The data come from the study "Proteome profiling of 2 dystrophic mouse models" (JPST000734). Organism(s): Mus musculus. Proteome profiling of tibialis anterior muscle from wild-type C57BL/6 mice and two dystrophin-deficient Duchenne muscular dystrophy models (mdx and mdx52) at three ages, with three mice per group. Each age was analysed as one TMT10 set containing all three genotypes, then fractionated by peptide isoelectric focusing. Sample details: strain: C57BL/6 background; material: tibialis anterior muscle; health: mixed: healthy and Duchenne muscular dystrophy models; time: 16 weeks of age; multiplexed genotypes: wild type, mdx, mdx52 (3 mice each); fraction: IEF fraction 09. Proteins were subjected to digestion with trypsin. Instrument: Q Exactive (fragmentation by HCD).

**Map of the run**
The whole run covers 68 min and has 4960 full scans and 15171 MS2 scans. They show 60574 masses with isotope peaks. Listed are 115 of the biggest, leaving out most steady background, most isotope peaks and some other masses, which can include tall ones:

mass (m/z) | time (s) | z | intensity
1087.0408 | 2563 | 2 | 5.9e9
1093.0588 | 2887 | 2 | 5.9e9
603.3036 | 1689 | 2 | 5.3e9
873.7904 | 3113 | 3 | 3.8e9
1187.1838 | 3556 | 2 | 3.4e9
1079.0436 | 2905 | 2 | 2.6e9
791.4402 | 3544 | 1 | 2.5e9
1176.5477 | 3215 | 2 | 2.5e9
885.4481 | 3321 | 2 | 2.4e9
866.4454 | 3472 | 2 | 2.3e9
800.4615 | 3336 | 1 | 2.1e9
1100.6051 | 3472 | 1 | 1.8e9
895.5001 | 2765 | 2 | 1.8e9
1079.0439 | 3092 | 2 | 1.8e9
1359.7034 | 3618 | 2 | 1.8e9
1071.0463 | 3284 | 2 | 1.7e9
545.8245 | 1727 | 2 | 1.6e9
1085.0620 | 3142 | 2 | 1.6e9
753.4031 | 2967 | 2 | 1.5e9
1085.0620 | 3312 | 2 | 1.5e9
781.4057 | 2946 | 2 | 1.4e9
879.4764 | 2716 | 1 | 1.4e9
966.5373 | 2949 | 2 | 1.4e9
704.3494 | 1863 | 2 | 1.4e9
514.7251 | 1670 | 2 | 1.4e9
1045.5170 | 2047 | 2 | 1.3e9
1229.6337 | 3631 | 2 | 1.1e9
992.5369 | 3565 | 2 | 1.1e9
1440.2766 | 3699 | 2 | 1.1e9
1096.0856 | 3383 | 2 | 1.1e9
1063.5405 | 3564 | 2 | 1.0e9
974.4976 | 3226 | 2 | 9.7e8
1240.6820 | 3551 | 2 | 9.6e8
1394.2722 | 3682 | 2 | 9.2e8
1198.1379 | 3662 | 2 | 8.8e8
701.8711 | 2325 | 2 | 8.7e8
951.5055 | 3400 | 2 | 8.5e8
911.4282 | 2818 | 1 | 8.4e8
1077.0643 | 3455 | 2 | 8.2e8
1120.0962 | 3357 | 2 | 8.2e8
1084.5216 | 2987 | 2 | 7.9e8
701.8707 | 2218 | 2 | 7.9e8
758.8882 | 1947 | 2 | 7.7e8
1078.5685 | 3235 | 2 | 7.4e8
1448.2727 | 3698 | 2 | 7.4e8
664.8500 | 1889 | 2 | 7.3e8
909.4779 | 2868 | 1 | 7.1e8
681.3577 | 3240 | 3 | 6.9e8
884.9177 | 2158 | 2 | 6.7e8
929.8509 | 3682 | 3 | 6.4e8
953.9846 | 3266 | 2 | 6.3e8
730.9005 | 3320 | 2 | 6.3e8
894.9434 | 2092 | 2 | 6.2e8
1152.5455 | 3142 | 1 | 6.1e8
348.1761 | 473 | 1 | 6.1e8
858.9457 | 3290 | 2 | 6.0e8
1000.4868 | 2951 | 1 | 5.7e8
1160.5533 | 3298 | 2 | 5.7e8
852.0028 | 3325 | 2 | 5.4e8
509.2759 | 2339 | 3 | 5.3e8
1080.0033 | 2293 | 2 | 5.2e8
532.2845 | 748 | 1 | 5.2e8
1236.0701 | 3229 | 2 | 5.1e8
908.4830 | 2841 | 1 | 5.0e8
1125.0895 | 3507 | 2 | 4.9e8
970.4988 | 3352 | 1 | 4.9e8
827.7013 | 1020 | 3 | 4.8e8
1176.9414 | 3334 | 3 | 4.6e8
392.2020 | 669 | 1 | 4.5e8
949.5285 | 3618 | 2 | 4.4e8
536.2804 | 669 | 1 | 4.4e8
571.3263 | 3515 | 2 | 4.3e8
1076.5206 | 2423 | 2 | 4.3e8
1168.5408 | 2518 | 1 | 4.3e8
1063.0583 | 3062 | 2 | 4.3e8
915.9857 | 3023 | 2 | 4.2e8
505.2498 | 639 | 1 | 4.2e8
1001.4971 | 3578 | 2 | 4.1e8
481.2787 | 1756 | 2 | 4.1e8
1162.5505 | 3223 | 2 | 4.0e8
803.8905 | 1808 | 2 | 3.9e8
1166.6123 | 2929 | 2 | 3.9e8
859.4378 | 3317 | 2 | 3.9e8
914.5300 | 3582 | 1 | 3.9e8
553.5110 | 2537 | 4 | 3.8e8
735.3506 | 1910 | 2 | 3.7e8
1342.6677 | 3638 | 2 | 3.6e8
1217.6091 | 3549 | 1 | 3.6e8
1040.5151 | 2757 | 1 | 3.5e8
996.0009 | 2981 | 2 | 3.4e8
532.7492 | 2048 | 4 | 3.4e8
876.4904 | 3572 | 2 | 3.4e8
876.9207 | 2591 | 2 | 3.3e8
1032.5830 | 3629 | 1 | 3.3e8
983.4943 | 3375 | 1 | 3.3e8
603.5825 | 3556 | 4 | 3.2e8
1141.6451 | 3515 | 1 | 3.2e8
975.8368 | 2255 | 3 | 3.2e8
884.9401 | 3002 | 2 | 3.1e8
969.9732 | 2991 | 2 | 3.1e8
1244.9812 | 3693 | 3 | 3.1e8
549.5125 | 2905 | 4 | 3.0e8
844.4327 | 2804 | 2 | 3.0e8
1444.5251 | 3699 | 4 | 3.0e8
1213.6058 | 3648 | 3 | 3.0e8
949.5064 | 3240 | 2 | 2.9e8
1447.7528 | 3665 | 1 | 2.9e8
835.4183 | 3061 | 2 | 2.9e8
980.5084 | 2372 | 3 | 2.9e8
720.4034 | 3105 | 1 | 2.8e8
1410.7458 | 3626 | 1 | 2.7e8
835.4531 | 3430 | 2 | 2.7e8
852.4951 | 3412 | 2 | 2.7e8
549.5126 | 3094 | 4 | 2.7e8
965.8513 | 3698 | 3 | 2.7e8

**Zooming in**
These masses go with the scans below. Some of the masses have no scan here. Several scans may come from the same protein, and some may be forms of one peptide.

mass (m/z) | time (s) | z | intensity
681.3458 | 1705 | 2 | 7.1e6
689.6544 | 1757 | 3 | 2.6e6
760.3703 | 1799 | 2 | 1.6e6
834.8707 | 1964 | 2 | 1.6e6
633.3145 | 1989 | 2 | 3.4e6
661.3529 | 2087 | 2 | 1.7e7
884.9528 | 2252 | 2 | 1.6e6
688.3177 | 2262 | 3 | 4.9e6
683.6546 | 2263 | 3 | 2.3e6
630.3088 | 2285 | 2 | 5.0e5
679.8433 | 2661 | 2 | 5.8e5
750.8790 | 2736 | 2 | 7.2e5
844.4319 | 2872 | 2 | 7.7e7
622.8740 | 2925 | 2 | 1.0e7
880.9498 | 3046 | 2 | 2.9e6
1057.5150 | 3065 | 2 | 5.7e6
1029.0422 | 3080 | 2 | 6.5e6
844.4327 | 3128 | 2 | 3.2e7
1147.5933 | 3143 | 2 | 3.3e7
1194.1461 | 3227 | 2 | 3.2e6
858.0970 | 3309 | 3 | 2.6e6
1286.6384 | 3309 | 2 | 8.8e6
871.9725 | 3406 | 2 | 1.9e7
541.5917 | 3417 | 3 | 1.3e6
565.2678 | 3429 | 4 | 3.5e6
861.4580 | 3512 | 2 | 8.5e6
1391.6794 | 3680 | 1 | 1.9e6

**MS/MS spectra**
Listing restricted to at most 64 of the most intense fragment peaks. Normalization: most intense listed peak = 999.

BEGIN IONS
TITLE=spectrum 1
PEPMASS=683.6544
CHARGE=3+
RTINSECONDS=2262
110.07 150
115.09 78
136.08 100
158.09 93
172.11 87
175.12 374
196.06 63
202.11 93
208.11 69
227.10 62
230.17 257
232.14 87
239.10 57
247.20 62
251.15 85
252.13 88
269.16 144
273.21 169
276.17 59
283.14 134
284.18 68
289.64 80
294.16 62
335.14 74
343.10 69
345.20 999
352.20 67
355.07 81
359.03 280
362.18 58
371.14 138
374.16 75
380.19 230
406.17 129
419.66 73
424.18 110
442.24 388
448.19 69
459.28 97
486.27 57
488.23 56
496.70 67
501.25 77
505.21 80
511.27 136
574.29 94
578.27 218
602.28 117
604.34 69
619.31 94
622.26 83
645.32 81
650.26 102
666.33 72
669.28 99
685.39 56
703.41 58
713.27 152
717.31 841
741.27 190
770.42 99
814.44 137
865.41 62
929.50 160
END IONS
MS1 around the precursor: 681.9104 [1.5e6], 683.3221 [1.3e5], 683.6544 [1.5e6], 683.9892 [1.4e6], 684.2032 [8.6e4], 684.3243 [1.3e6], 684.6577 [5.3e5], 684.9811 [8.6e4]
Interpreted peaks: no ion series assigned
Leading candidate: unassigned

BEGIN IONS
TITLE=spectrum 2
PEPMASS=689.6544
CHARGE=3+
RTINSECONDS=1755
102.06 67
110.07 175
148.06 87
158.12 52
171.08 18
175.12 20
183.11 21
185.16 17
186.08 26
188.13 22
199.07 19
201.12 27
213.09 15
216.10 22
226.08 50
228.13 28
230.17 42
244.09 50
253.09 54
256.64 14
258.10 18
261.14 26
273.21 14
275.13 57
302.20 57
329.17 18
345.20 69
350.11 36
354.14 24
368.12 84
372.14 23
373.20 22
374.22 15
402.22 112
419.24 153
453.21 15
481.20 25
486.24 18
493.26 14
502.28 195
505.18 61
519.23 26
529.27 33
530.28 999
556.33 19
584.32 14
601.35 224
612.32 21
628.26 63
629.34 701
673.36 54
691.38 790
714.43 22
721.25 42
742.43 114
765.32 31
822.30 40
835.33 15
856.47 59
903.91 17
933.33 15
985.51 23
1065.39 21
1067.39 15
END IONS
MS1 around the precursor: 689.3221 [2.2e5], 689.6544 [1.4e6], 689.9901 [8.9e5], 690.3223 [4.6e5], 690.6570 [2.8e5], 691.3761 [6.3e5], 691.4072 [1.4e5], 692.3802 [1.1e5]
Interpreted peaks: 148.06 [y1]; 261.14 [y2]; 628.26 [y5]; 765.32 [y6]; 345.20 [b1]; 402.22 [b2]; 530.28 [b3]; 629.34 [b4]; 742.43 [b5]; 856.47 [b6]; 985.51 [b7]; 903.91 [b14^2]; 612.32 [b4-17]; 374.22 [a2]; 502.28 [a3]; 601.35 [a4]; 714.43 [a5]; 216.10 [NE-28 internal]; 226.08 [NE-18 internal]; 228.13 [QV internal]; 244.09 [NE internal]; 253.09 [HD internal]; 275.13 [HH internal]; 354.14 [SQ[Deamidated]H internal]; 368.12 [HDD internal]; 481.20 [HDDL internal]; 505.18 [HHDD internal]; 102.06 [Imm-E]; 110.07 [Imm-H]; 230.17 [intact tag]
Leading candidate: [TMT6plex]-DGQVINETSQ[Deamidated]HHDDLE, 95%

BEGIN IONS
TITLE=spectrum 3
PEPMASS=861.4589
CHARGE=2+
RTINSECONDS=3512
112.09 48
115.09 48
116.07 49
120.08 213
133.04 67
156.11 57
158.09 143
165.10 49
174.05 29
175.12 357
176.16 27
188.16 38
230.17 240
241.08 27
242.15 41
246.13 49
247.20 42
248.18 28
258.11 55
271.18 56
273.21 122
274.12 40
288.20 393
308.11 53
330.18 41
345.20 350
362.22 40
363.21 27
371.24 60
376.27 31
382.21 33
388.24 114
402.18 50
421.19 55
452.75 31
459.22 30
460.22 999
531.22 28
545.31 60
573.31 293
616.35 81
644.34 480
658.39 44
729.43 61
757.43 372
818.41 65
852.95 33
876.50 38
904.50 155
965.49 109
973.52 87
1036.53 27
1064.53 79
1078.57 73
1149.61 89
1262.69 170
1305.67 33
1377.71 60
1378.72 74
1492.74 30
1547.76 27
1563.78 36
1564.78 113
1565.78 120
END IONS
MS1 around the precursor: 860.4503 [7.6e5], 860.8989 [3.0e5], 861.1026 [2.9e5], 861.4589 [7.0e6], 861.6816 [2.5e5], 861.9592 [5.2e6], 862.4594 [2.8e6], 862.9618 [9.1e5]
Interpreted peaks: 175.12 [y1]; 288.20 [y2]; 658.39 [y5]; 818.41 [y6]; 965.49 [y7]; 1078.57 [y8]; 1149.61 [y9]; 1262.69 [y10]; 1377.71 [y11]; 345.20 [b1]; 460.22 [b2]; 573.31 [b3]; 644.34 [b4]; 757.43 [b5]; 904.50 [b6]; 1064.53 [b7]; 1305.67 [b9]; 158.09 [y1-17]; 271.18 [y2-17]; 616.35 [a4]; 729.43 [a5]; 876.50 [a6]; 1036.53 [a7]; 852.95 [p-17^2]; 242.15 [LQ internal]; 246.13 [C[Carbamidomethyl]L-28 internal]; 258.11 [QE internal]; 274.12 [C[Carbamidomethyl]L internal]; 308.11 [FC[Carbamidomethyl] internal]; 402.18 [C[Carbamidomethyl]LQ internal]; 421.19 [LFC[Carbamidomethyl] internal]; 531.22 [C[Carbamidomethyl]LQE internal]; 112.09 [Imm-R-17]; 120.08 [Imm-F]; 133.04 [Imm-C(cam)]; 230.17 [intact tag]; 1378.72 [y11 isotope]
Leading candidate: [TMT6plex]-DDLALFC[Carbamidomethyl]LQELR, 99%

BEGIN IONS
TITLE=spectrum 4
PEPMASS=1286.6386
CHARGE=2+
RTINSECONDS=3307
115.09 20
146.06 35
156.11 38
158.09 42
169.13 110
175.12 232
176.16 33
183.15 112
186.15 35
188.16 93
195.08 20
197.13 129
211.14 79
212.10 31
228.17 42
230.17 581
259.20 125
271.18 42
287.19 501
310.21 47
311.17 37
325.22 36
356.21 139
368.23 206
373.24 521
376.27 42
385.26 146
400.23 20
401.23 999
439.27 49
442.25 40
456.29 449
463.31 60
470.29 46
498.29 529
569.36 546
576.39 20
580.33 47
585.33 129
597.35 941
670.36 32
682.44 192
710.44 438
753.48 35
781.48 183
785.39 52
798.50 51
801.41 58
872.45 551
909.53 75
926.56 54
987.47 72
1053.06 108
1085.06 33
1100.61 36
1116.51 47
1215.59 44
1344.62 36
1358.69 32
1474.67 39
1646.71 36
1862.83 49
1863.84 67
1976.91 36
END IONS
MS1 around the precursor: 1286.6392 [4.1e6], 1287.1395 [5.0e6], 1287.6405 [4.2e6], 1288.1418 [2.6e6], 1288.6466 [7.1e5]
Interpreted peaks: 175.12 [y1]; 385.26 [y3]; 456.29 [y4]; 585.33 [y5]; 801.41 [y7]; 872.45 [y8]; 987.47 [y9]; 1116.51 [y10]; 1215.59 [y11]; 1344.62 [y12]; 1862.83 [y16]; 287.19 [b1]; 401.23 [b2]; 498.29 [b3]; 597.35 [b4]; 710.44 [b5]; 781.48 [b6]; 909.53 [b7]; 158.09 [y1-17]; 271.18 [y2-17]; 368.23 [y3-17]; 439.27 [y4-17]; 1646.71 [y14-17]; 580.33 [b4-17]; 259.20 [a1]; 373.24 [a2]; 470.29 [a3]; 569.36 [a4]; 682.44 [a5]; 753.48 [a6]; 169.13 [PV-28 internal]; 183.15 [PL-28 internal]; 197.13 [PV internal]; 211.14 [PL internal]; 212.10 [NP internal]; 310.21 [PVI internal]; 311.17 [NPV internal]; 230.17 [intact tag]; 1863.84 [y16 isotope]
Leading candidate: [TMT6plex]-GNPVIAQW[Trp->Kynurenin]EEVEDASEEAPLR, 90%

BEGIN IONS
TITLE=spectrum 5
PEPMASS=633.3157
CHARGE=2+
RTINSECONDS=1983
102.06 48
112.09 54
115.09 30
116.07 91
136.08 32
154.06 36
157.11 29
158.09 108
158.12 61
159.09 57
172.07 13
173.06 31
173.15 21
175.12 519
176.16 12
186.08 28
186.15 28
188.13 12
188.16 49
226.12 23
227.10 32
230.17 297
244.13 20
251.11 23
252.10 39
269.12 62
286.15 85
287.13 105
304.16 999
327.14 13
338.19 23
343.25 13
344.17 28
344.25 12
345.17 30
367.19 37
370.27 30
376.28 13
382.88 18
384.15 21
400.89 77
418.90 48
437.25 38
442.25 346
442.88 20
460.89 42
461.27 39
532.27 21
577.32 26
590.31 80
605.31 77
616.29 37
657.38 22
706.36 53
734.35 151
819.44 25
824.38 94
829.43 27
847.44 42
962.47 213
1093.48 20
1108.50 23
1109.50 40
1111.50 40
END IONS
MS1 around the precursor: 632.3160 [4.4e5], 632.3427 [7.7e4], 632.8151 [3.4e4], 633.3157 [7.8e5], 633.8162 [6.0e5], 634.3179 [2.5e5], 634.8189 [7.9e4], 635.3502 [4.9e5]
Interpreted peaks: 175.12 [y1]; 304.16 [y2]; 532.27 [y4]; 824.38 [y6]; 442.25 [b2]; 605.31 [b3]; 734.35 [b4]; 847.44 [b5]; 962.47 [b6]; 157.11 [y1-18]; 158.09 [y1-17]; 286.15 [y2-18]; 287.13 [y2-17]; 829.43 [b5-18]; 577.32 [a3]; 706.36 [a4]; 819.44 [a5]; 102.06 [Imm-E]; 112.09 [Imm-R-17]; 136.08 [Imm-Y]; 230.17 [intact tag]
Leading candidate: [TMT6plex]-PDYELDER, 99%

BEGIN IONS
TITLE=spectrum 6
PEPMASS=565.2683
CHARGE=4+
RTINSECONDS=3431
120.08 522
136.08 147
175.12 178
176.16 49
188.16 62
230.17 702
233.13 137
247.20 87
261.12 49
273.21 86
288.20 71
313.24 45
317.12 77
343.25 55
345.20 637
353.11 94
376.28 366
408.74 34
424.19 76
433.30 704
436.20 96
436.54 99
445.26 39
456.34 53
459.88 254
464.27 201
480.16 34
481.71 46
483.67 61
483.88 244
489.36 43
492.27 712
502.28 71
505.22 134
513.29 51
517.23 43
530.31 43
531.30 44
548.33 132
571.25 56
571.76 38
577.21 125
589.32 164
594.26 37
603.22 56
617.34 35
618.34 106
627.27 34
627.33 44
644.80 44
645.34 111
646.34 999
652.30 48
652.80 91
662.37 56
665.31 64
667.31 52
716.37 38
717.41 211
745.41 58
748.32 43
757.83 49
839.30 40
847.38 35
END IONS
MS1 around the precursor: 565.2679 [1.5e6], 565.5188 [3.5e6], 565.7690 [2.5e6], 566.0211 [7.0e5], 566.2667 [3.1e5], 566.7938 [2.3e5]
Interpreted peaks: no ion series assigned
Leading candidate: none found

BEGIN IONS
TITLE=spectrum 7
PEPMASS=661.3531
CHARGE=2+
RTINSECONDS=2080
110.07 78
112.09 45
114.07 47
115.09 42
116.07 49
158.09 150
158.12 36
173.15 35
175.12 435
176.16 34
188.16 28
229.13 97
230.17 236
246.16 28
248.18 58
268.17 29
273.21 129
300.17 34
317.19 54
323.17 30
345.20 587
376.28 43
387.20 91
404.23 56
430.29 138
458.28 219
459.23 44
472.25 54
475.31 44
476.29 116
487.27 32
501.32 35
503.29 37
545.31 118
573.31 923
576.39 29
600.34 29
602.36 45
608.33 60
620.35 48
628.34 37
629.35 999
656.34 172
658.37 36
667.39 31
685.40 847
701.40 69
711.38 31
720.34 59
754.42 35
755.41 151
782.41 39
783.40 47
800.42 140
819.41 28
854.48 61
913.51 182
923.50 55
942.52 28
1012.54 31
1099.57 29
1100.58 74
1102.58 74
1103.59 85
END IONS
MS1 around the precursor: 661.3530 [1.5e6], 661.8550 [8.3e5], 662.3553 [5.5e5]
Interpreted peaks: 175.12 [y1]; 246.16 [y2]; 317.19 [y3]; 404.23 [y4]; 503.29 [y5]; 602.36 [y6]; 345.20 [b1]; 458.28 [b2]; 573.31 [b3]; 720.34 [b4]; 819.41 [b5]; 158.09 [y1-17]; 229.13 [y2-17]; 300.17 [y3-17]; 387.20 [y4-17]; 685.40 [y7-64]; 800.42 [y8-64]; 913.51 [y9-64]; 656.34 [b4-64]; 755.41 [b5-64]; 854.48 [b6-64]; 430.29 [a2]; 545.31 [a3]; 629.35 [p-64^2]; 112.09 [Imm-R-17]; 230.17 [intact tag]
Leading candidate: [TMT6plex]-DLN[Deamidated]M[Oxidation]VVSAAR, 99%

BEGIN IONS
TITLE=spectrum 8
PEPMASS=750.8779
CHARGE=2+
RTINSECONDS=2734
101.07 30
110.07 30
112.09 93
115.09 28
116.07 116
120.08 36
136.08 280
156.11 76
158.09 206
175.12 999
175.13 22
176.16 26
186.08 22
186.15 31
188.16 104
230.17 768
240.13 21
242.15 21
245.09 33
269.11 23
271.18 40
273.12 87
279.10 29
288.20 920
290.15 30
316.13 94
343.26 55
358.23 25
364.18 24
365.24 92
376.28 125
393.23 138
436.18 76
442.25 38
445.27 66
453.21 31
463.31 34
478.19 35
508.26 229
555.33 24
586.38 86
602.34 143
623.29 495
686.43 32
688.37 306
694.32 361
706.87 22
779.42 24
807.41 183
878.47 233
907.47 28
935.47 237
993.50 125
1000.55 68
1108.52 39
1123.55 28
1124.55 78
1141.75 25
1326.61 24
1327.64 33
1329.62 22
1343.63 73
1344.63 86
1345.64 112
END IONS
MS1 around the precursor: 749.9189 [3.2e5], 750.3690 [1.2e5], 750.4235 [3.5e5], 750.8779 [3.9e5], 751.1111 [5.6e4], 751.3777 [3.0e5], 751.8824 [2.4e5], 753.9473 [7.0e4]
Interpreted peaks: 175.12 [y1]; 290.15 [y2]; 453.21 [y3]; 878.47 [y7]; 993.50 [y8]; 1108.52 [y9]; 393.23 [b1]; 508.26 [b2]; 623.29 [b3]; 694.32 [b4]; 807.41 [b5]; 935.47 [b6]; 158.09 [y1-17]; 273.12 [y2-17]; 436.18 [y3-17]; 365.24 [a1]; 779.42 [a5]; 907.47 [a6]; 242.15 [IQ internal]; 279.10 [YD internal]; 101.07 [Imm-Q]; 112.09 [Imm-R-17]; 136.08 [Imm-Y]; 230.17 [intact tag]
Leading candidate: [TMT6plex]-YDDAIQLYDR, 99%

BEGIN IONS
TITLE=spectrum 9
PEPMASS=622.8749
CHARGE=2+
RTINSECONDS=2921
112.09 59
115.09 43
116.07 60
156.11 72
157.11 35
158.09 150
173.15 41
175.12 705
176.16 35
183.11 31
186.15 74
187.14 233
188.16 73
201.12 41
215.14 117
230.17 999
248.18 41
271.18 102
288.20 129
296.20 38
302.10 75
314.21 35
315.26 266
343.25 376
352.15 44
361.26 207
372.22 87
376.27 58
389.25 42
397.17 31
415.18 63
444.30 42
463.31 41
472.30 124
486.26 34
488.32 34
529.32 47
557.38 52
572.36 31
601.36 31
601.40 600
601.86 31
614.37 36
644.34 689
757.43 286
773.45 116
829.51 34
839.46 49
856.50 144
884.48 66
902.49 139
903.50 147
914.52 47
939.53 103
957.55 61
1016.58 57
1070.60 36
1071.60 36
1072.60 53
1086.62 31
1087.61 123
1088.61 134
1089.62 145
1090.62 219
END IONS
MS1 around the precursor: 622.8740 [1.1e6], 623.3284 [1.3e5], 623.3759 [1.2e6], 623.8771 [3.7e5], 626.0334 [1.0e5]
Interpreted peaks: 175.12 [y1]; 288.20 [y2]; 389.25 [y3]; 488.32 [y4]; 601.40 [y5]; 773.45 [y7]; 902.49 [y8]; 343.25 [b1]; 472.30 [b2]; 529.32 [b3]; 644.34 [b4]; 757.43 [b5]; 856.50 [b6]; 957.55 [b7]; 157.11 [y1-18]; 158.09 [y1-17]; 271.18 [y2-17]; 372.22 [y3-17]; 884.48 [y8-18]; 839.46 [b6-17]; 939.53 [b7-18]; 315.26 [a1]; 444.30 [a2]; 183.11 [VT-18 internal]; 187.14 [TI-28 internal]; 201.12 [VT internal]; 215.14 [TI internal]; 296.20 [LVT-18 internal]; 302.10 [Q[Deamidated]GD internal]; 314.21 [LVT internal]; 415.18 [Q[Deamidated]GDL internal]; 112.09 [Imm-R-17]; 230.17 [intact tag]; 903.50 [y8 isotope]
Leading candidate: [TMT6plex]-LQ[Deamidated]GDLVTIR, 99%

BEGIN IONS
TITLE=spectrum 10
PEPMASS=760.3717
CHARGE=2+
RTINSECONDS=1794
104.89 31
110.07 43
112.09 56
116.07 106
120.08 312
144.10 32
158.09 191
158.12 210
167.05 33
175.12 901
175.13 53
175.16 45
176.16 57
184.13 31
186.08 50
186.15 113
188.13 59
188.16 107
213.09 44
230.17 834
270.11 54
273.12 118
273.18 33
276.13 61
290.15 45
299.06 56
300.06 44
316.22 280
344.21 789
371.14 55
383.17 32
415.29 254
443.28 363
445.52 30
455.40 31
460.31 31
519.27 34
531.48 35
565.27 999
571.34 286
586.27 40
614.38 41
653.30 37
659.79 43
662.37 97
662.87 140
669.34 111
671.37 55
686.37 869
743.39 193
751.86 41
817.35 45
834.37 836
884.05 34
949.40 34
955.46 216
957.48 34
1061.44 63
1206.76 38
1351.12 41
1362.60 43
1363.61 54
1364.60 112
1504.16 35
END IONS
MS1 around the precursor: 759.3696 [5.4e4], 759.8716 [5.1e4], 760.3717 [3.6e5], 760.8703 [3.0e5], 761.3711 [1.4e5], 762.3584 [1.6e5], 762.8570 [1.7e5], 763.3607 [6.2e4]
Interpreted peaks: 175.12 [y1]; 290.15 [y2]; 565.27 [y4]; 834.37 [y7]; 949.40 [y8]; 344.21 [b1]; 443.28 [b2]; 571.34 [b3]; 686.37 [b4]; 743.39 [b5]; 955.46 [b7]; 158.09 [y1-17]; 273.12 [y2-17]; 817.35 [y7-17]; 669.34 [b4-17]; 316.22 [a1]; 415.29 [a2]; 751.86 [p-17^2]; 213.09 [PD internal]; 270.11 [DGP internal]; 276.13 [FQ internal]; 112.09 [Imm-R-17]; 120.08 [Imm-F]; 230.17 [intact tag]
Leading candidate: [TMT6plex]-NVQDGPDFQDR, 99%

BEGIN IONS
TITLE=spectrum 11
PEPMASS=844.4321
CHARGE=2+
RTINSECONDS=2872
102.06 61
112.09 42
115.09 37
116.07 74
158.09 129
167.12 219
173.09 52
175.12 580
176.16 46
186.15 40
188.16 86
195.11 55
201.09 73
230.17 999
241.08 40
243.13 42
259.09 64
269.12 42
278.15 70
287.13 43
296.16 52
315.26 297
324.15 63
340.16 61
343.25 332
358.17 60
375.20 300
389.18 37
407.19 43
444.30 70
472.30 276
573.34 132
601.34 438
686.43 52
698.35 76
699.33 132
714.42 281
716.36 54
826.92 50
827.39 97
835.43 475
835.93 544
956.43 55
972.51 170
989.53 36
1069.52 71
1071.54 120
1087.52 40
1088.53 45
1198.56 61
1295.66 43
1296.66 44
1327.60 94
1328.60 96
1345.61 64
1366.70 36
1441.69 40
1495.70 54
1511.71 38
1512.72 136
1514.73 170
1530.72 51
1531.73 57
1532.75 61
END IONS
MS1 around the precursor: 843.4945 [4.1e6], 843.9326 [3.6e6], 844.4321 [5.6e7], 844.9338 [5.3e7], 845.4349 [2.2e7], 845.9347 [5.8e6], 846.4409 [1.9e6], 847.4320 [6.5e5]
Interpreted peaks: 175.12 [y1]; 1087.52 [y9]; 1345.61 [y11]; 343.25 [b1]; 472.30 [b2]; 601.34 [b3]; 714.42 [b4]; 158.09 [y1-17]; 287.13 [y2-17]; 956.43 [y8-18]; 1069.52 [y9-18]; 1198.56 [y10-18]; 1327.60 [y11-18]; 1366.70 [b10-18]; 315.26 [a1]; 444.30 [a2]; 573.34 [a3]; 686.43 [a4]; 835.43 [p-18^2]; 241.08 [EQ[Deamidated]-18 internal]; 243.13 [Q[Deamidated]L internal]; 259.09 [EQ[Deamidated] internal]; 102.06 [Imm-E]; 112.09 [Imm-R-17]; 230.17 [intact tag]; 835.93 [p-18^2 isotope]; 1088.53 [y9 isotope]; 1328.60 [y11-18 isotope]
Leading candidate: [TMT6plex]-LEQ[Deamidated]LQGPQEMER, 40%

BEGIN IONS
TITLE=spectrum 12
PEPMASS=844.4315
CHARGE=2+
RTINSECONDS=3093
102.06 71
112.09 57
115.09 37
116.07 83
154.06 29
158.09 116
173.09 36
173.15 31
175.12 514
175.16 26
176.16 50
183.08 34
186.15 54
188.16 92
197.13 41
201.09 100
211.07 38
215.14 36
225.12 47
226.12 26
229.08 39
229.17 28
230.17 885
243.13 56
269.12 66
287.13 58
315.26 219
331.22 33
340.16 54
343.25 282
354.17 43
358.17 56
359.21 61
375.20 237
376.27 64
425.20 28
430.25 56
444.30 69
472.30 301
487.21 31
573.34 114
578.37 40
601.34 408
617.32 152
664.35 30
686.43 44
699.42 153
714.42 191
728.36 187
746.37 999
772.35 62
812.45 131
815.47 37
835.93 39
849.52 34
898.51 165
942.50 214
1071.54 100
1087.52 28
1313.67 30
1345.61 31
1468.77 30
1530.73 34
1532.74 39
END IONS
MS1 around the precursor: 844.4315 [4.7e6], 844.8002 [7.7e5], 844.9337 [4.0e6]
Interpreted peaks: 175.12 [y1]; 1087.52 [y9]; 1345.61 [y11]; 343.25 [b1]; 472.30 [b2]; 601.34 [b3]; 714.42 [b4]; 158.09 [y1-17]; 287.13 [y2-17]; 315.26 [a1]; 444.30 [a2]; 573.34 [a3]; 686.43 [a4]; 102.06 [Imm-E]; 112.09 [Imm-R-17]; 230.17 [intact tag]
Leading candidate: [TMT6plex]-LEQ[Deamidated]LQGPQEMER, 40%

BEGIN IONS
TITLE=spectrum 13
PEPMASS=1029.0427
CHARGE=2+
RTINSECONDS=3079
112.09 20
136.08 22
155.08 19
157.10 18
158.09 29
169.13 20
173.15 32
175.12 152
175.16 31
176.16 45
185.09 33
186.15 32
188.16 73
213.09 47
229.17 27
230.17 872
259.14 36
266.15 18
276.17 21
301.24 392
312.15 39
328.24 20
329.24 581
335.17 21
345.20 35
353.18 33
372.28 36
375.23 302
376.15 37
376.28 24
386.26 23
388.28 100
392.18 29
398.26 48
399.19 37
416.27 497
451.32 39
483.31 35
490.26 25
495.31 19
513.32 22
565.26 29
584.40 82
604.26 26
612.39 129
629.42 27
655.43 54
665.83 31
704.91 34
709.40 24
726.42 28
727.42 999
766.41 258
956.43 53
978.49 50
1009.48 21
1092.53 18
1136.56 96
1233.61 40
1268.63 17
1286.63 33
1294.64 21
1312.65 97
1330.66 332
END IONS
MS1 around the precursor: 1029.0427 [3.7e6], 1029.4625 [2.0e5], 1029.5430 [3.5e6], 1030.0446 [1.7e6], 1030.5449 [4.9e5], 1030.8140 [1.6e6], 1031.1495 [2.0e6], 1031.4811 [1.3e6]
Interpreted peaks: 175.12 [y1]; 276.17 [y2]; 375.23 [y3]; 490.26 [y4]; 766.41 [y6]; 978.49 [y8]; 1136.56 [y10]; 1233.61 [y11]; 1330.66 [y12]; 665.83 [y12^2]; 329.24 [b1]; 416.27 [b2]; 513.32 [b3]; 612.39 [b4]; 727.42 [b5]; 158.09 [y1-17]; 259.14 [y2-17]; 1312.65 [y12-18]; 398.26 [b2-18]; 495.31 [b3-18]; 709.40 [b5-18]; 301.24 [a1]; 388.28 [a2]; 584.40 [a4]; 155.08 [PG internal]; 157.10 [SP-28 internal]; 185.09 [SP internal]; 213.09 [DP internal]; 312.15 [PVD internal]; 353.18 [PPGT internal]; 376.15 [PDY internal]; 392.18 [DYI internal]; 399.19 [SPVD internal]; 565.26 [PPGTPD internal]; 604.26 [PDYID internal]; 112.09 [Imm-R-17]; 136.08 [Imm-Y]; 230.17 [intact tag]
Leading candidate: [TMT6plex]-VSPVDPPGTPDYIDVTR, 99%

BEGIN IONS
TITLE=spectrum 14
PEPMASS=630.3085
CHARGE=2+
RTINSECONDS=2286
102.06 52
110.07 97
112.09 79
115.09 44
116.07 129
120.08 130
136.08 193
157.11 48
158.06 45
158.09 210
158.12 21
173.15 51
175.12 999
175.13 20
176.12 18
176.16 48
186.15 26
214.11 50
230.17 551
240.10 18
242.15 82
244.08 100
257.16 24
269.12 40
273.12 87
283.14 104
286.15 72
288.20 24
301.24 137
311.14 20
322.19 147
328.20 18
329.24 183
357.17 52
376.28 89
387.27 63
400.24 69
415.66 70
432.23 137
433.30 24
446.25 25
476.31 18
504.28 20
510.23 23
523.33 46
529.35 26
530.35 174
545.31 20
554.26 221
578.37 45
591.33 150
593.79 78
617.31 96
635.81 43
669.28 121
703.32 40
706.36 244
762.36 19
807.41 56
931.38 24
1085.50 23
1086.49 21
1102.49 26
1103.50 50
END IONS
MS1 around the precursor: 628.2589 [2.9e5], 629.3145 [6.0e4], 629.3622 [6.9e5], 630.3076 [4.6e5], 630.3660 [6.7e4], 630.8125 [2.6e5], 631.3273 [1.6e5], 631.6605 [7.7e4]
Interpreted peaks: 175.12 [y1]; 554.26 [y4]; 669.28 [y5]; 931.38 [y7]; 329.24 [b1]; 476.31 [b2]; 591.33 [b3]; 706.36 [b4]; 807.41 [b5]; 1085.50 [b7]; 157.11 [y1-18]; 158.09 [y1-17]; 273.12 [y2-17]; 301.24 [a1]; 112.09 [Imm-R-17]; 120.08 [Imm-F]; 136.08 [Imm-Y]; 230.17 [intact tag]
Leading candidate: [TMT6plex]-VFDDTYDR, 99%

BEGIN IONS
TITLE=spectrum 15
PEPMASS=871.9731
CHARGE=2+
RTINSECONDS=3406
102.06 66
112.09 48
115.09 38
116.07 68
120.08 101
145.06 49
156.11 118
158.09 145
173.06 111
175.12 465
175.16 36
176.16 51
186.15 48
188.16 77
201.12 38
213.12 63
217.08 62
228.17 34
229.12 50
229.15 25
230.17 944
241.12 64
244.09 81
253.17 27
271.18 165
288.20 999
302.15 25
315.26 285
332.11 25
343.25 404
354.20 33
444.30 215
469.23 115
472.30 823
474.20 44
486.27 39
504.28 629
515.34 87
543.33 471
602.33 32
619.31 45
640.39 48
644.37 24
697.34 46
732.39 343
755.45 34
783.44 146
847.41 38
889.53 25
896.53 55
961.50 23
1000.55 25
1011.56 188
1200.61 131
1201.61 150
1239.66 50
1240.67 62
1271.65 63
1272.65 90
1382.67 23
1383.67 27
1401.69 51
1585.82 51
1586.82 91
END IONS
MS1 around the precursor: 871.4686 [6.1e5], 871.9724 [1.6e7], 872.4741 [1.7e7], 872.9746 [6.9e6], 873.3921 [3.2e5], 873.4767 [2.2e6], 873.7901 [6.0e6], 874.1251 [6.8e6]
Interpreted peaks: 175.12 [y1]; 288.20 [y2]; 504.28 [y4]; 619.31 [y5]; 732.39 [y6]; 847.41 [y7]; 1200.61 [y10]; 1271.65 [y11]; 343.25 [b1]; 472.30 [b2]; 543.33 [b3]; 640.39 [b4]; 783.44 [b5]; 896.53 [b6]; 1011.56 [b7]; 1239.66 [b9]; 158.09 [y1-17]; 271.18 [y2-17]; 486.27 [y4-18]; 1382.67 [y12-18]; 1383.67 [y12-17]; 315.26 [a1]; 444.30 [a2]; 515.34 [a3]; 755.45 [a5]; 201.12 [LD-28 internal]; 213.12 [PE[Methyl]-28 internal]; 217.08 [SE internal]; 229.12 [LD internal]; 241.12 [PE[Methyl] internal]; 332.11 [DSE internal]; 354.20 [PE[Methyl]L internal]; 469.23 [PE[Methyl]LD internal]; 697.34 [PE[Methyl]LDLD internal]; 102.06 [Imm-E]; 112.09 [Imm-R-17]; 230.17 [intact tag]; 1201.61 [y10 isotope]; 1240.67 [b9 isotope]; 1272.65 [y11 isotope]
Leading candidate: [TMT6plex]-LEAPE[Methyl]LDLDSELR, 90%

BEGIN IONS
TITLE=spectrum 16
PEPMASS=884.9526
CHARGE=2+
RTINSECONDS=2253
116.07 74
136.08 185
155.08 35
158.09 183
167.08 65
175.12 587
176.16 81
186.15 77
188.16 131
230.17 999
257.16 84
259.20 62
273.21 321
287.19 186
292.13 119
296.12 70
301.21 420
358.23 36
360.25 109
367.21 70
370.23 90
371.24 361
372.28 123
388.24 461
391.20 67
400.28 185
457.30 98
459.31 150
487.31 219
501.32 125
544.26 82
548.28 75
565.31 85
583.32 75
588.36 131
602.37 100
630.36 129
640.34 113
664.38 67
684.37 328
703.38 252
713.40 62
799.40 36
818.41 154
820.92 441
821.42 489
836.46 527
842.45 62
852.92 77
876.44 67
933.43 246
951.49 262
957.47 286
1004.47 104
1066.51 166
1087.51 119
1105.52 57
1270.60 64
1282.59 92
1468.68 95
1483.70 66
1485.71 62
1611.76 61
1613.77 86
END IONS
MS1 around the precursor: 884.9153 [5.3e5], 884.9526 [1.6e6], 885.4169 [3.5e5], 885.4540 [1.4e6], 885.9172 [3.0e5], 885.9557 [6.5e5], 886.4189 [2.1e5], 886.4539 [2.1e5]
Interpreted peaks: 175.12 [y1]; 565.31 [y4]; 664.38 [y5]; 836.46 [y7]; 951.49 [y8]; 1066.51 [y9]; 1282.59 [y11]; 1468.68 [y13]; 301.21 [b1]; 388.24 [b2]; 487.31 [b3]; 588.36 [b4]; 703.38 [b5]; 818.41 [b6]; 933.43 [b7]; 1004.47 [b8]; 1105.52 [b9]; 158.09 [y1-17]; 257.16 [y2-17]; 548.28 [y4-17]; 370.23 [b2-18]; 1087.51 [b9-18]; 273.21 [a1]; 360.25 [a2]; 459.31 [a3]; 292.13 [YQ internal]; 391.20 [VYQ internal]; 136.08 [Imm-Y]; 230.17 [intact tag]
Leading candidate: [TMT6plex]-ASVTDDDATVYQVR, 99%

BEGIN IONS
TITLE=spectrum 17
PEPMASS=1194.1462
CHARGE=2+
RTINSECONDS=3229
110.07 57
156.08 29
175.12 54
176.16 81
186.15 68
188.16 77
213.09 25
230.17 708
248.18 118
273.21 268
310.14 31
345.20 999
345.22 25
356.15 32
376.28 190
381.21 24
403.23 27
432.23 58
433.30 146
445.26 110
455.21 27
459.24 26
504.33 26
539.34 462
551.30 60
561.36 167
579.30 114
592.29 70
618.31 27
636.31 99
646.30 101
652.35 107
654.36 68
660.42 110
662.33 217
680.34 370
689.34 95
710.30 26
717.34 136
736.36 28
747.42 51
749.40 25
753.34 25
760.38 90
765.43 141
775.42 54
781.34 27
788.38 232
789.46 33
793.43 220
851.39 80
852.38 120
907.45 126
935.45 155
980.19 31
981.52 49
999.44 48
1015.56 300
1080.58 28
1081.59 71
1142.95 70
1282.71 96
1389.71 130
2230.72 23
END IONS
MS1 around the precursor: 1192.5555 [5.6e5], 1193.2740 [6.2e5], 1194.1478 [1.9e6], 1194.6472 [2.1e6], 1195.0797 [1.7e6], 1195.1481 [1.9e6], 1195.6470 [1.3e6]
Interpreted peaks: 376.28 [y1]; 433.30 [y2]; 504.33 [y3]; 561.36 [y4]; 660.42 [y5]; 789.46 [y6]; 1015.56 [y8]; 1282.71 [y11]; 345.20 [b1]; 432.23 [b2]; 579.30 [b3]; 680.34 [b4]; 793.43 [b5]; 662.33 [b4-18]; 775.42 [b5-18]; 551.30 [a3]; 652.35 [a4]; 765.43 [a5]; 356.15 [PEE internal]; 455.21 [PEEV internal]; 230.17 [intact tag]
Leading candidate: [TMT6plex]-N[Deamidated]SFTIPSQPGIPEEVGAGK[TMT6plex], 99%

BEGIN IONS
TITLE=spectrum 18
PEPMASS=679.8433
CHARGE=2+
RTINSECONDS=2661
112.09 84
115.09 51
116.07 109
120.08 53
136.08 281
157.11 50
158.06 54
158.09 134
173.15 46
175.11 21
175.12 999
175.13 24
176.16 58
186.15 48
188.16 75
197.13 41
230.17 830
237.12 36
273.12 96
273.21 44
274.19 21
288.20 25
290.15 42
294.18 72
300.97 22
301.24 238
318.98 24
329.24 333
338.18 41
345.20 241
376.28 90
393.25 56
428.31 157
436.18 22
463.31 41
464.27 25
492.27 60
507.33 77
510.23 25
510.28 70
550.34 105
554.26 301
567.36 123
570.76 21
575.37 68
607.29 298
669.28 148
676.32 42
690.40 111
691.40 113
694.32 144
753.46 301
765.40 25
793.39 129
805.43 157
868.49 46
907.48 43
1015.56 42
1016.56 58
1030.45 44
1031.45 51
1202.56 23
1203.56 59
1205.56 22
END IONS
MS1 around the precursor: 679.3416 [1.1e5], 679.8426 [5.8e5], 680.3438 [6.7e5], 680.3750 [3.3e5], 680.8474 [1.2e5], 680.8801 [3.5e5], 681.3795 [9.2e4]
Relative to scan 14, the neutral mass is about 99.07 Da heavier. Shared peaks include scan 14's b1, y1, y4 and y5. Shifted by that mass: that scan's b2 to 575.37 (b3 here), b3 to 690.40 (b4 here), b4 to 805.43 (b5 here), y7 to 1030.45 (y8 here).
Interpreted peaks: 175.12 [y1]; 290.15 [y2]; 554.26 [y4]; 669.28 [y5]; 1030.45 [y8]; 329.24 [b1]; 428.31 [b2]; 575.37 [b3]; 690.40 [b4]; 805.43 [b5]; 157.11 [y1-18]; 158.09 [y1-17]; 273.12 [y2-17]; 436.18 [y3-17]; 301.24 [a1]; 112.09 [Imm-R-17]; 120.08 [Imm-F]; 136.08 [Imm-Y]; 230.17 [intact tag]; 1031.45 [y8 isotope]
Leading candidate: [TMT6plex]-VVFDDTYDR, 99%

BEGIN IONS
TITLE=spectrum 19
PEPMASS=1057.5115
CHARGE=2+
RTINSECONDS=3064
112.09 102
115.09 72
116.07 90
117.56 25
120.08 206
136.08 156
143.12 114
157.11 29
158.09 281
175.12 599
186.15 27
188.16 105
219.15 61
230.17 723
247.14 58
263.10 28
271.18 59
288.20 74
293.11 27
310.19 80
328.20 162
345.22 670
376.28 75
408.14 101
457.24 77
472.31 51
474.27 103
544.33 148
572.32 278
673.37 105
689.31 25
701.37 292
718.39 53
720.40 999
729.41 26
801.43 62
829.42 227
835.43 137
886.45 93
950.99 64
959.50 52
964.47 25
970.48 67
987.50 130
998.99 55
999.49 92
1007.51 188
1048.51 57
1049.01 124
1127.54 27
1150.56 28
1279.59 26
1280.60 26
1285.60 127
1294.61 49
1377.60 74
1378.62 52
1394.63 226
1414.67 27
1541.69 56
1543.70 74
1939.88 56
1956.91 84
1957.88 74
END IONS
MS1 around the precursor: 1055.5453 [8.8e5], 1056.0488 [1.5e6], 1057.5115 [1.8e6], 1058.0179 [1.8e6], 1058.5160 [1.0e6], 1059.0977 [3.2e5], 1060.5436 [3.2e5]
Interpreted peaks: 175.12 [y1]; 288.20 [y2]; 345.22 [y3]; 474.27 [y4]; 720.40 [y6]; 835.43 [y7]; 964.47 [y8]; 1127.54 [y9]; 1285.60 [y11]; 572.32 [b2]; 701.37 [b3]; 829.42 [b4]; 886.45 [b5]; 987.50 [b6]; 1150.56 [b7]; 1279.59 [b8]; 1394.63 [b9]; 1541.69 [b10]; 157.11 [y1-18]; 158.09 [y1-17]; 271.18 [y2-17]; 328.20 [y3-17]; 457.24 [y4-17]; 1377.60 [b9-17]; 544.33 [a2]; 673.37 [a3]; 801.43 [a4]; 959.50 [a6]; 1048.51 [p-18^2]; 1049.01 [p-17^2]; 219.15 [FV-28 internal]; 247.14 [FV internal]; 263.10 [DF internal]; 293.11 [YE internal]; 408.14 [YED internal]; 112.09 [Imm-R-17]; 120.08 [Imm-F]; 136.08 [Imm-Y]; 230.17 [intact tag]; 1280.60 [b8 isotope]
Leading candidate: [TMT6plex]-NK[Succinyl]EQGTYEDFVEGLR, 90%

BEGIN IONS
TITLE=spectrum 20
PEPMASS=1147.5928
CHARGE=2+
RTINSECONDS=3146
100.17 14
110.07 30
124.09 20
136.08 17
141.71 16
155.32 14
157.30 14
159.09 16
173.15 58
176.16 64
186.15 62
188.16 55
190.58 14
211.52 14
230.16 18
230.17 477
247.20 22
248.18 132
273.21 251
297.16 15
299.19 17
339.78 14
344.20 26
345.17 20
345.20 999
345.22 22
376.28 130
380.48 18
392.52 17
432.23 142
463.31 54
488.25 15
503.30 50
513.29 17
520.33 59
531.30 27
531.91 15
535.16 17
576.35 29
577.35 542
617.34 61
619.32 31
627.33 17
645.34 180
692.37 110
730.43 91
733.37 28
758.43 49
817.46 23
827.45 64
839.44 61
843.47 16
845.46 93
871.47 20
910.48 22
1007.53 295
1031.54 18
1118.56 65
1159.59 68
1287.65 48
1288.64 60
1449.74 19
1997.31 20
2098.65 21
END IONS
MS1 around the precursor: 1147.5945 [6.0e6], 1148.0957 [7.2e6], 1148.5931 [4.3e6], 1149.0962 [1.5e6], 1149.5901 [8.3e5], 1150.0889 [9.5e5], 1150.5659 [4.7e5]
Interpreted peaks: 376.28 [y1]; 463.31 [y2]; 520.33 [y3]; 577.35 [y4]; 692.37 [y5]; 839.44 [y6]; 910.48 [y7]; 1007.53 [y8]; 1449.74 [y11]; 345.20 [b1]; 432.23 [b2]; 531.30 [b3]; 645.34 [b4]; 758.43 [b5]; 845.46 [b6]; 1031.54 [b7]; 1159.59 [b8]; 1287.65 [b9]; 1118.56 [y9-17]; 513.29 [b3-18]; 627.33 [b4-18]; 827.45 [b6-18]; 503.30 [a3]; 617.34 [a4]; 730.43 [a5]; 817.46 [a6]; 297.16 [QPA internal]; 159.09 [Imm-W]; 230.17 [intact tag]; 1288.64 [b9 isotope]
Leading candidate: [TMT6plex]-N[Deamidated]SVNLSWQQPAFDGGSK[TMT6plex], 99%

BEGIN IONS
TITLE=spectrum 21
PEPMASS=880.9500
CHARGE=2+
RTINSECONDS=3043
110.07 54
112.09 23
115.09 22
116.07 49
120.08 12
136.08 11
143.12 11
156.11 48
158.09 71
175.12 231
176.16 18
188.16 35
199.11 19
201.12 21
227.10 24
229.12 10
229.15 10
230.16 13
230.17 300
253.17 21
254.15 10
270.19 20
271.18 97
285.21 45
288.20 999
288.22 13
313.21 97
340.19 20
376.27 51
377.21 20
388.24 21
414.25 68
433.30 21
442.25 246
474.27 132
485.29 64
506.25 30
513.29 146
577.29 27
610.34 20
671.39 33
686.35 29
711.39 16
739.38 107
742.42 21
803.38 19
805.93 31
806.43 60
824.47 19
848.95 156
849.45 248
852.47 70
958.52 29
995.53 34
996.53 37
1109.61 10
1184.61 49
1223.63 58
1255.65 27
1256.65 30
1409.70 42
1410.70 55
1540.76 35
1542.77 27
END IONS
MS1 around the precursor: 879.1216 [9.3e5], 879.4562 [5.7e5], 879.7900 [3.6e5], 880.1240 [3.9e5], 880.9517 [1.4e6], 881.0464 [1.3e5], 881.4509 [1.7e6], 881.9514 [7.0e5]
Interpreted peaks: 175.12 [y1]; 288.20 [y2]; 474.27 [y4]; 958.52 [y8]; 1184.61 [y10]; 1255.65 [y11]; 377.21 [b1]; 506.25 [b2]; 577.29 [b3]; 803.38 [b5]; 158.09 [y1-17]; 270.19 [y2-18]; 271.18 [y2-17]; 442.25 [b2-64]; 513.29 [b3-64]; 610.34 [b4-64]; 739.38 [b5-64]; 852.47 [b6-64]; 995.53 [b7-64]; 1409.70 [b11-64]; 848.95 [p-64^2]; 340.19 [PEI internal]; 112.09 [Imm-R-17]; 230.17 [intact tag]; 849.45 [p-64^2 isotope]; 996.53 [b7-64 isotope]; 1256.65 [y11 isotope]; 1410.70 [b11-64 isotope]
Leading candidate: [TMT6plex]-M[Oxidation]EAPEIE[Methyl]LDADLR, 70% / [TMT6plex]-M[Oxidation]EAPEIELD[Methyl]ADLR, 15%
Localization is not certain.

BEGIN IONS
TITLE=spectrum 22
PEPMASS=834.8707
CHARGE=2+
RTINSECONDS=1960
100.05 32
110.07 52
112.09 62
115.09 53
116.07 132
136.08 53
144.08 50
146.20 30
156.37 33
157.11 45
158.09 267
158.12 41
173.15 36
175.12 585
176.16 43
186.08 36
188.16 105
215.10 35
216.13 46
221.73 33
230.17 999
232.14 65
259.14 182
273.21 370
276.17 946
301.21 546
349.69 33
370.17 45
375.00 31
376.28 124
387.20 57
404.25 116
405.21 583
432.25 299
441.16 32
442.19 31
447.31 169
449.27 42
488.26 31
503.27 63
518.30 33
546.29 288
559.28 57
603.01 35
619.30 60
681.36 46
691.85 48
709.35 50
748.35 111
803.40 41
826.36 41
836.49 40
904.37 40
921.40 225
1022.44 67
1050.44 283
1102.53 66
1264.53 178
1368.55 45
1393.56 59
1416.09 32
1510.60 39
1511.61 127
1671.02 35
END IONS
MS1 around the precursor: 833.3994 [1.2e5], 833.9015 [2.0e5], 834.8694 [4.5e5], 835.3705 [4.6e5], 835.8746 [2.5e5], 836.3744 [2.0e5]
Interpreted peaks: 175.12 [y1]; 276.17 [y2]; 405.21 [y3]; 619.30 [y5]; 748.35 [y6]; 1368.55 [y11]; 301.21 [b1]; 432.25 [b2]; 546.29 [b3]; 709.35 [b4]; 921.40 [b6]; 1050.44 [b7]; 1264.53 [b9]; 1393.56 [b10]; 157.11 [y1-18]; 158.09 [y1-17]; 259.14 [y2-17]; 387.20 [y3-18]; 904.37 [b6-17]; 273.21 [a1]; 404.25 [a2]; 518.30 [a3]; 681.36 [a4]; 1022.44 [a7]; 826.36 [p-17^2]; 215.10 [VD internal]; 441.16 [D[Dehydrated]DEV internal]; 112.09 [Imm-R-17]; 136.08 [Imm-Y]; 230.17 [intact tag]
Leading candidate: [TMT6plex]-AMNYD[Dehydrated]DEVDETR, 45% / [TMT6plex]-AMNYDD[Dehydrated]EVDETR, 45%
Localization is not certain.

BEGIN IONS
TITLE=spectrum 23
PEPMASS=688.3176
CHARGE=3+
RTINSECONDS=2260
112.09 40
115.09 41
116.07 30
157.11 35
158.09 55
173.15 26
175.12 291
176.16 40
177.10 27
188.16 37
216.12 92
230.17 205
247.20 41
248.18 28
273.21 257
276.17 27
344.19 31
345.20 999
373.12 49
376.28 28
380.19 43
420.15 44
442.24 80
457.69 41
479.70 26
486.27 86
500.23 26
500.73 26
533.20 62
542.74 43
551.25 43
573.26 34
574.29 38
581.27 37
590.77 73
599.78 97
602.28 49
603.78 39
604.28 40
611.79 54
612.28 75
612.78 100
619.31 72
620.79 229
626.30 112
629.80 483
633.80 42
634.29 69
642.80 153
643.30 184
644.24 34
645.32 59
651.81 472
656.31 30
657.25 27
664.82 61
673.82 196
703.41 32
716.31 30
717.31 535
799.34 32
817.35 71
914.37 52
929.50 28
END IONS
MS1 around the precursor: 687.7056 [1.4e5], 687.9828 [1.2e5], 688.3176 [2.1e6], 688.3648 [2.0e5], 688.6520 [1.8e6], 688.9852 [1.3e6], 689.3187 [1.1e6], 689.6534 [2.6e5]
Interpreted peaks: 175.12 [y1]; 276.17 [y2]; 703.41 [y6]; 673.82 [y12^2]; 345.20 [b1]; 602.28 [b3]; 717.31 [b4]; 157.11 [y1-18]; 158.09 [y1-17]; 486.27 [y4-17]; 664.82 [y12-18^2]; 574.29 [a3]; 373.12 [PC[Carbamidomethyl]D internal]; 380.19 [PPGQ internal]; 112.09 [Imm-R-17]; 230.17 [intact tag]
Leading candidate: [TMT6plex]-DPC[Carbamidomethyl]DPPGQPEVTNITR and a calcium ion in place of two protons (+37.947 Da), position not fixed by the fragments, 40%

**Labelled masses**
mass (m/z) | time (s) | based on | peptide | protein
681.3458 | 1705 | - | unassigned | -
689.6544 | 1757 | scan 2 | [TMT6plex]-DGQVINETSQ[Deamidated]HHDDLE | Vim
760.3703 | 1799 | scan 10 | [TMT6plex]-NVQDGPDFQDR | Txn2
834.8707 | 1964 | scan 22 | [TMT6plex]-AMNYD[Dehydrated]DEVDETR (site uncertain) | Ttn
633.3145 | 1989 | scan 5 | [TMT6plex]-PDYELDER | Ttn
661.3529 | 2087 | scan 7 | [TMT6plex]-DLN[Deamidated]M[Oxidation]VVSAAR | Ttn
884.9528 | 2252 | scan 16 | [TMT6plex]-ASVTDDDATVYQVR | Ttn
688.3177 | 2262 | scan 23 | [TMT6plex]-DPC[Carbamidomethyl]DPPGQPEVTNITR plus a calcium ion in place of two protons (+37.947 Da), site not determined (only a guess) | Ttn, if the peptide is right
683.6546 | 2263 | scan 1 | unassigned | -
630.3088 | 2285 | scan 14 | [TMT6plex]-VFDDTYDR | Ca3
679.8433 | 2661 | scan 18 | [TMT6plex]-VVFDDTYDR | Ca3
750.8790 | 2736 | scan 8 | [TMT6plex]-YDDAIQLYDR | Emc2
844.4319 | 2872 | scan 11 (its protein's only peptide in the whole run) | [TMT6plex]-LEQ[Deamidated]LQGPQEMER (only a guess) | Mxi1, if the peptide is right (rests on one peptide)
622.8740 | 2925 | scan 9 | [TMT6plex]-LQ[Deamidated]GDLVTIR | Ttn
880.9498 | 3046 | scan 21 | [TMT6plex]-M[Oxidation]EAPEIE[Methyl]LDADLR (site uncertain) | Ttn
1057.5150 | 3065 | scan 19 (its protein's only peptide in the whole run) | [TMT6plex]-NK[Succinyl]EQGTYEDFVEGLR | Myl4 (rests on one peptide)
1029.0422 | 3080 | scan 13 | [TMT6plex]-VSPVDPPGTPDYIDVTR | Ttn
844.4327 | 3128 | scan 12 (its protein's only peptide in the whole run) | [TMT6plex]-LEQ[Deamidated]LQGPQEMER (only a guess) | Mxi1, if the peptide is right (rests on one peptide)
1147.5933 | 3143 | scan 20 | [TMT6plex]-N[Deamidated]SVNLSWQQPAFDGGSK[TMT6plex] | Ttn
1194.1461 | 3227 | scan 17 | [TMT6plex]-N[Deamidated]SFTIPSQPGIPEEVGAGK[TMT6plex] | Ttn
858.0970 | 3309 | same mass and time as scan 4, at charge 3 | [TMT6plex]-GNPVIAQW[Trp->Kynurenin]EEVEDASEEAPLR | Srl
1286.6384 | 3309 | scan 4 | [TMT6plex]-GNPVIAQW[Trp->Kynurenin]EEVEDASEEAPLR | Srl
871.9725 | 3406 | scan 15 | [TMT6plex]-LEAPE[Methyl]LDLDSELR | Ttn
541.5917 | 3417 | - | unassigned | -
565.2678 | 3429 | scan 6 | unassigned | -
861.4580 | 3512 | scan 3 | [TMT6plex]-DDLALFC[Carbamidomethyl]LQELR | Emc2
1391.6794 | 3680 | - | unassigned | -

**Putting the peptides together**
- Scans 3 and 8: 2 peptides of ER membrane protein complex subunit 2 (Emc2, Q9CRD2). These scans cover residues 69-80 and 103-112 of its 297 residues.
- Scans 5, 7, 9, 13, 15, 16, 17, 20, 21 and 22: 10 peptides of Titin (Ttn, A2ASS6). These scans cover residues 25808-25820, 26891-26903, 28571-28587, 29641-29657, 30841-30849, 31024-31042, 31923-31930, 32779-32792, 33010-33021 and 33322-33331 of its 35213 residues. Scan 23 may belong here too.
- Scans 14 and 18: 2 peptides of Carbonic anhydrase 3 (Ca3, P16015). These scans cover residues 68-76 of its 260 residues.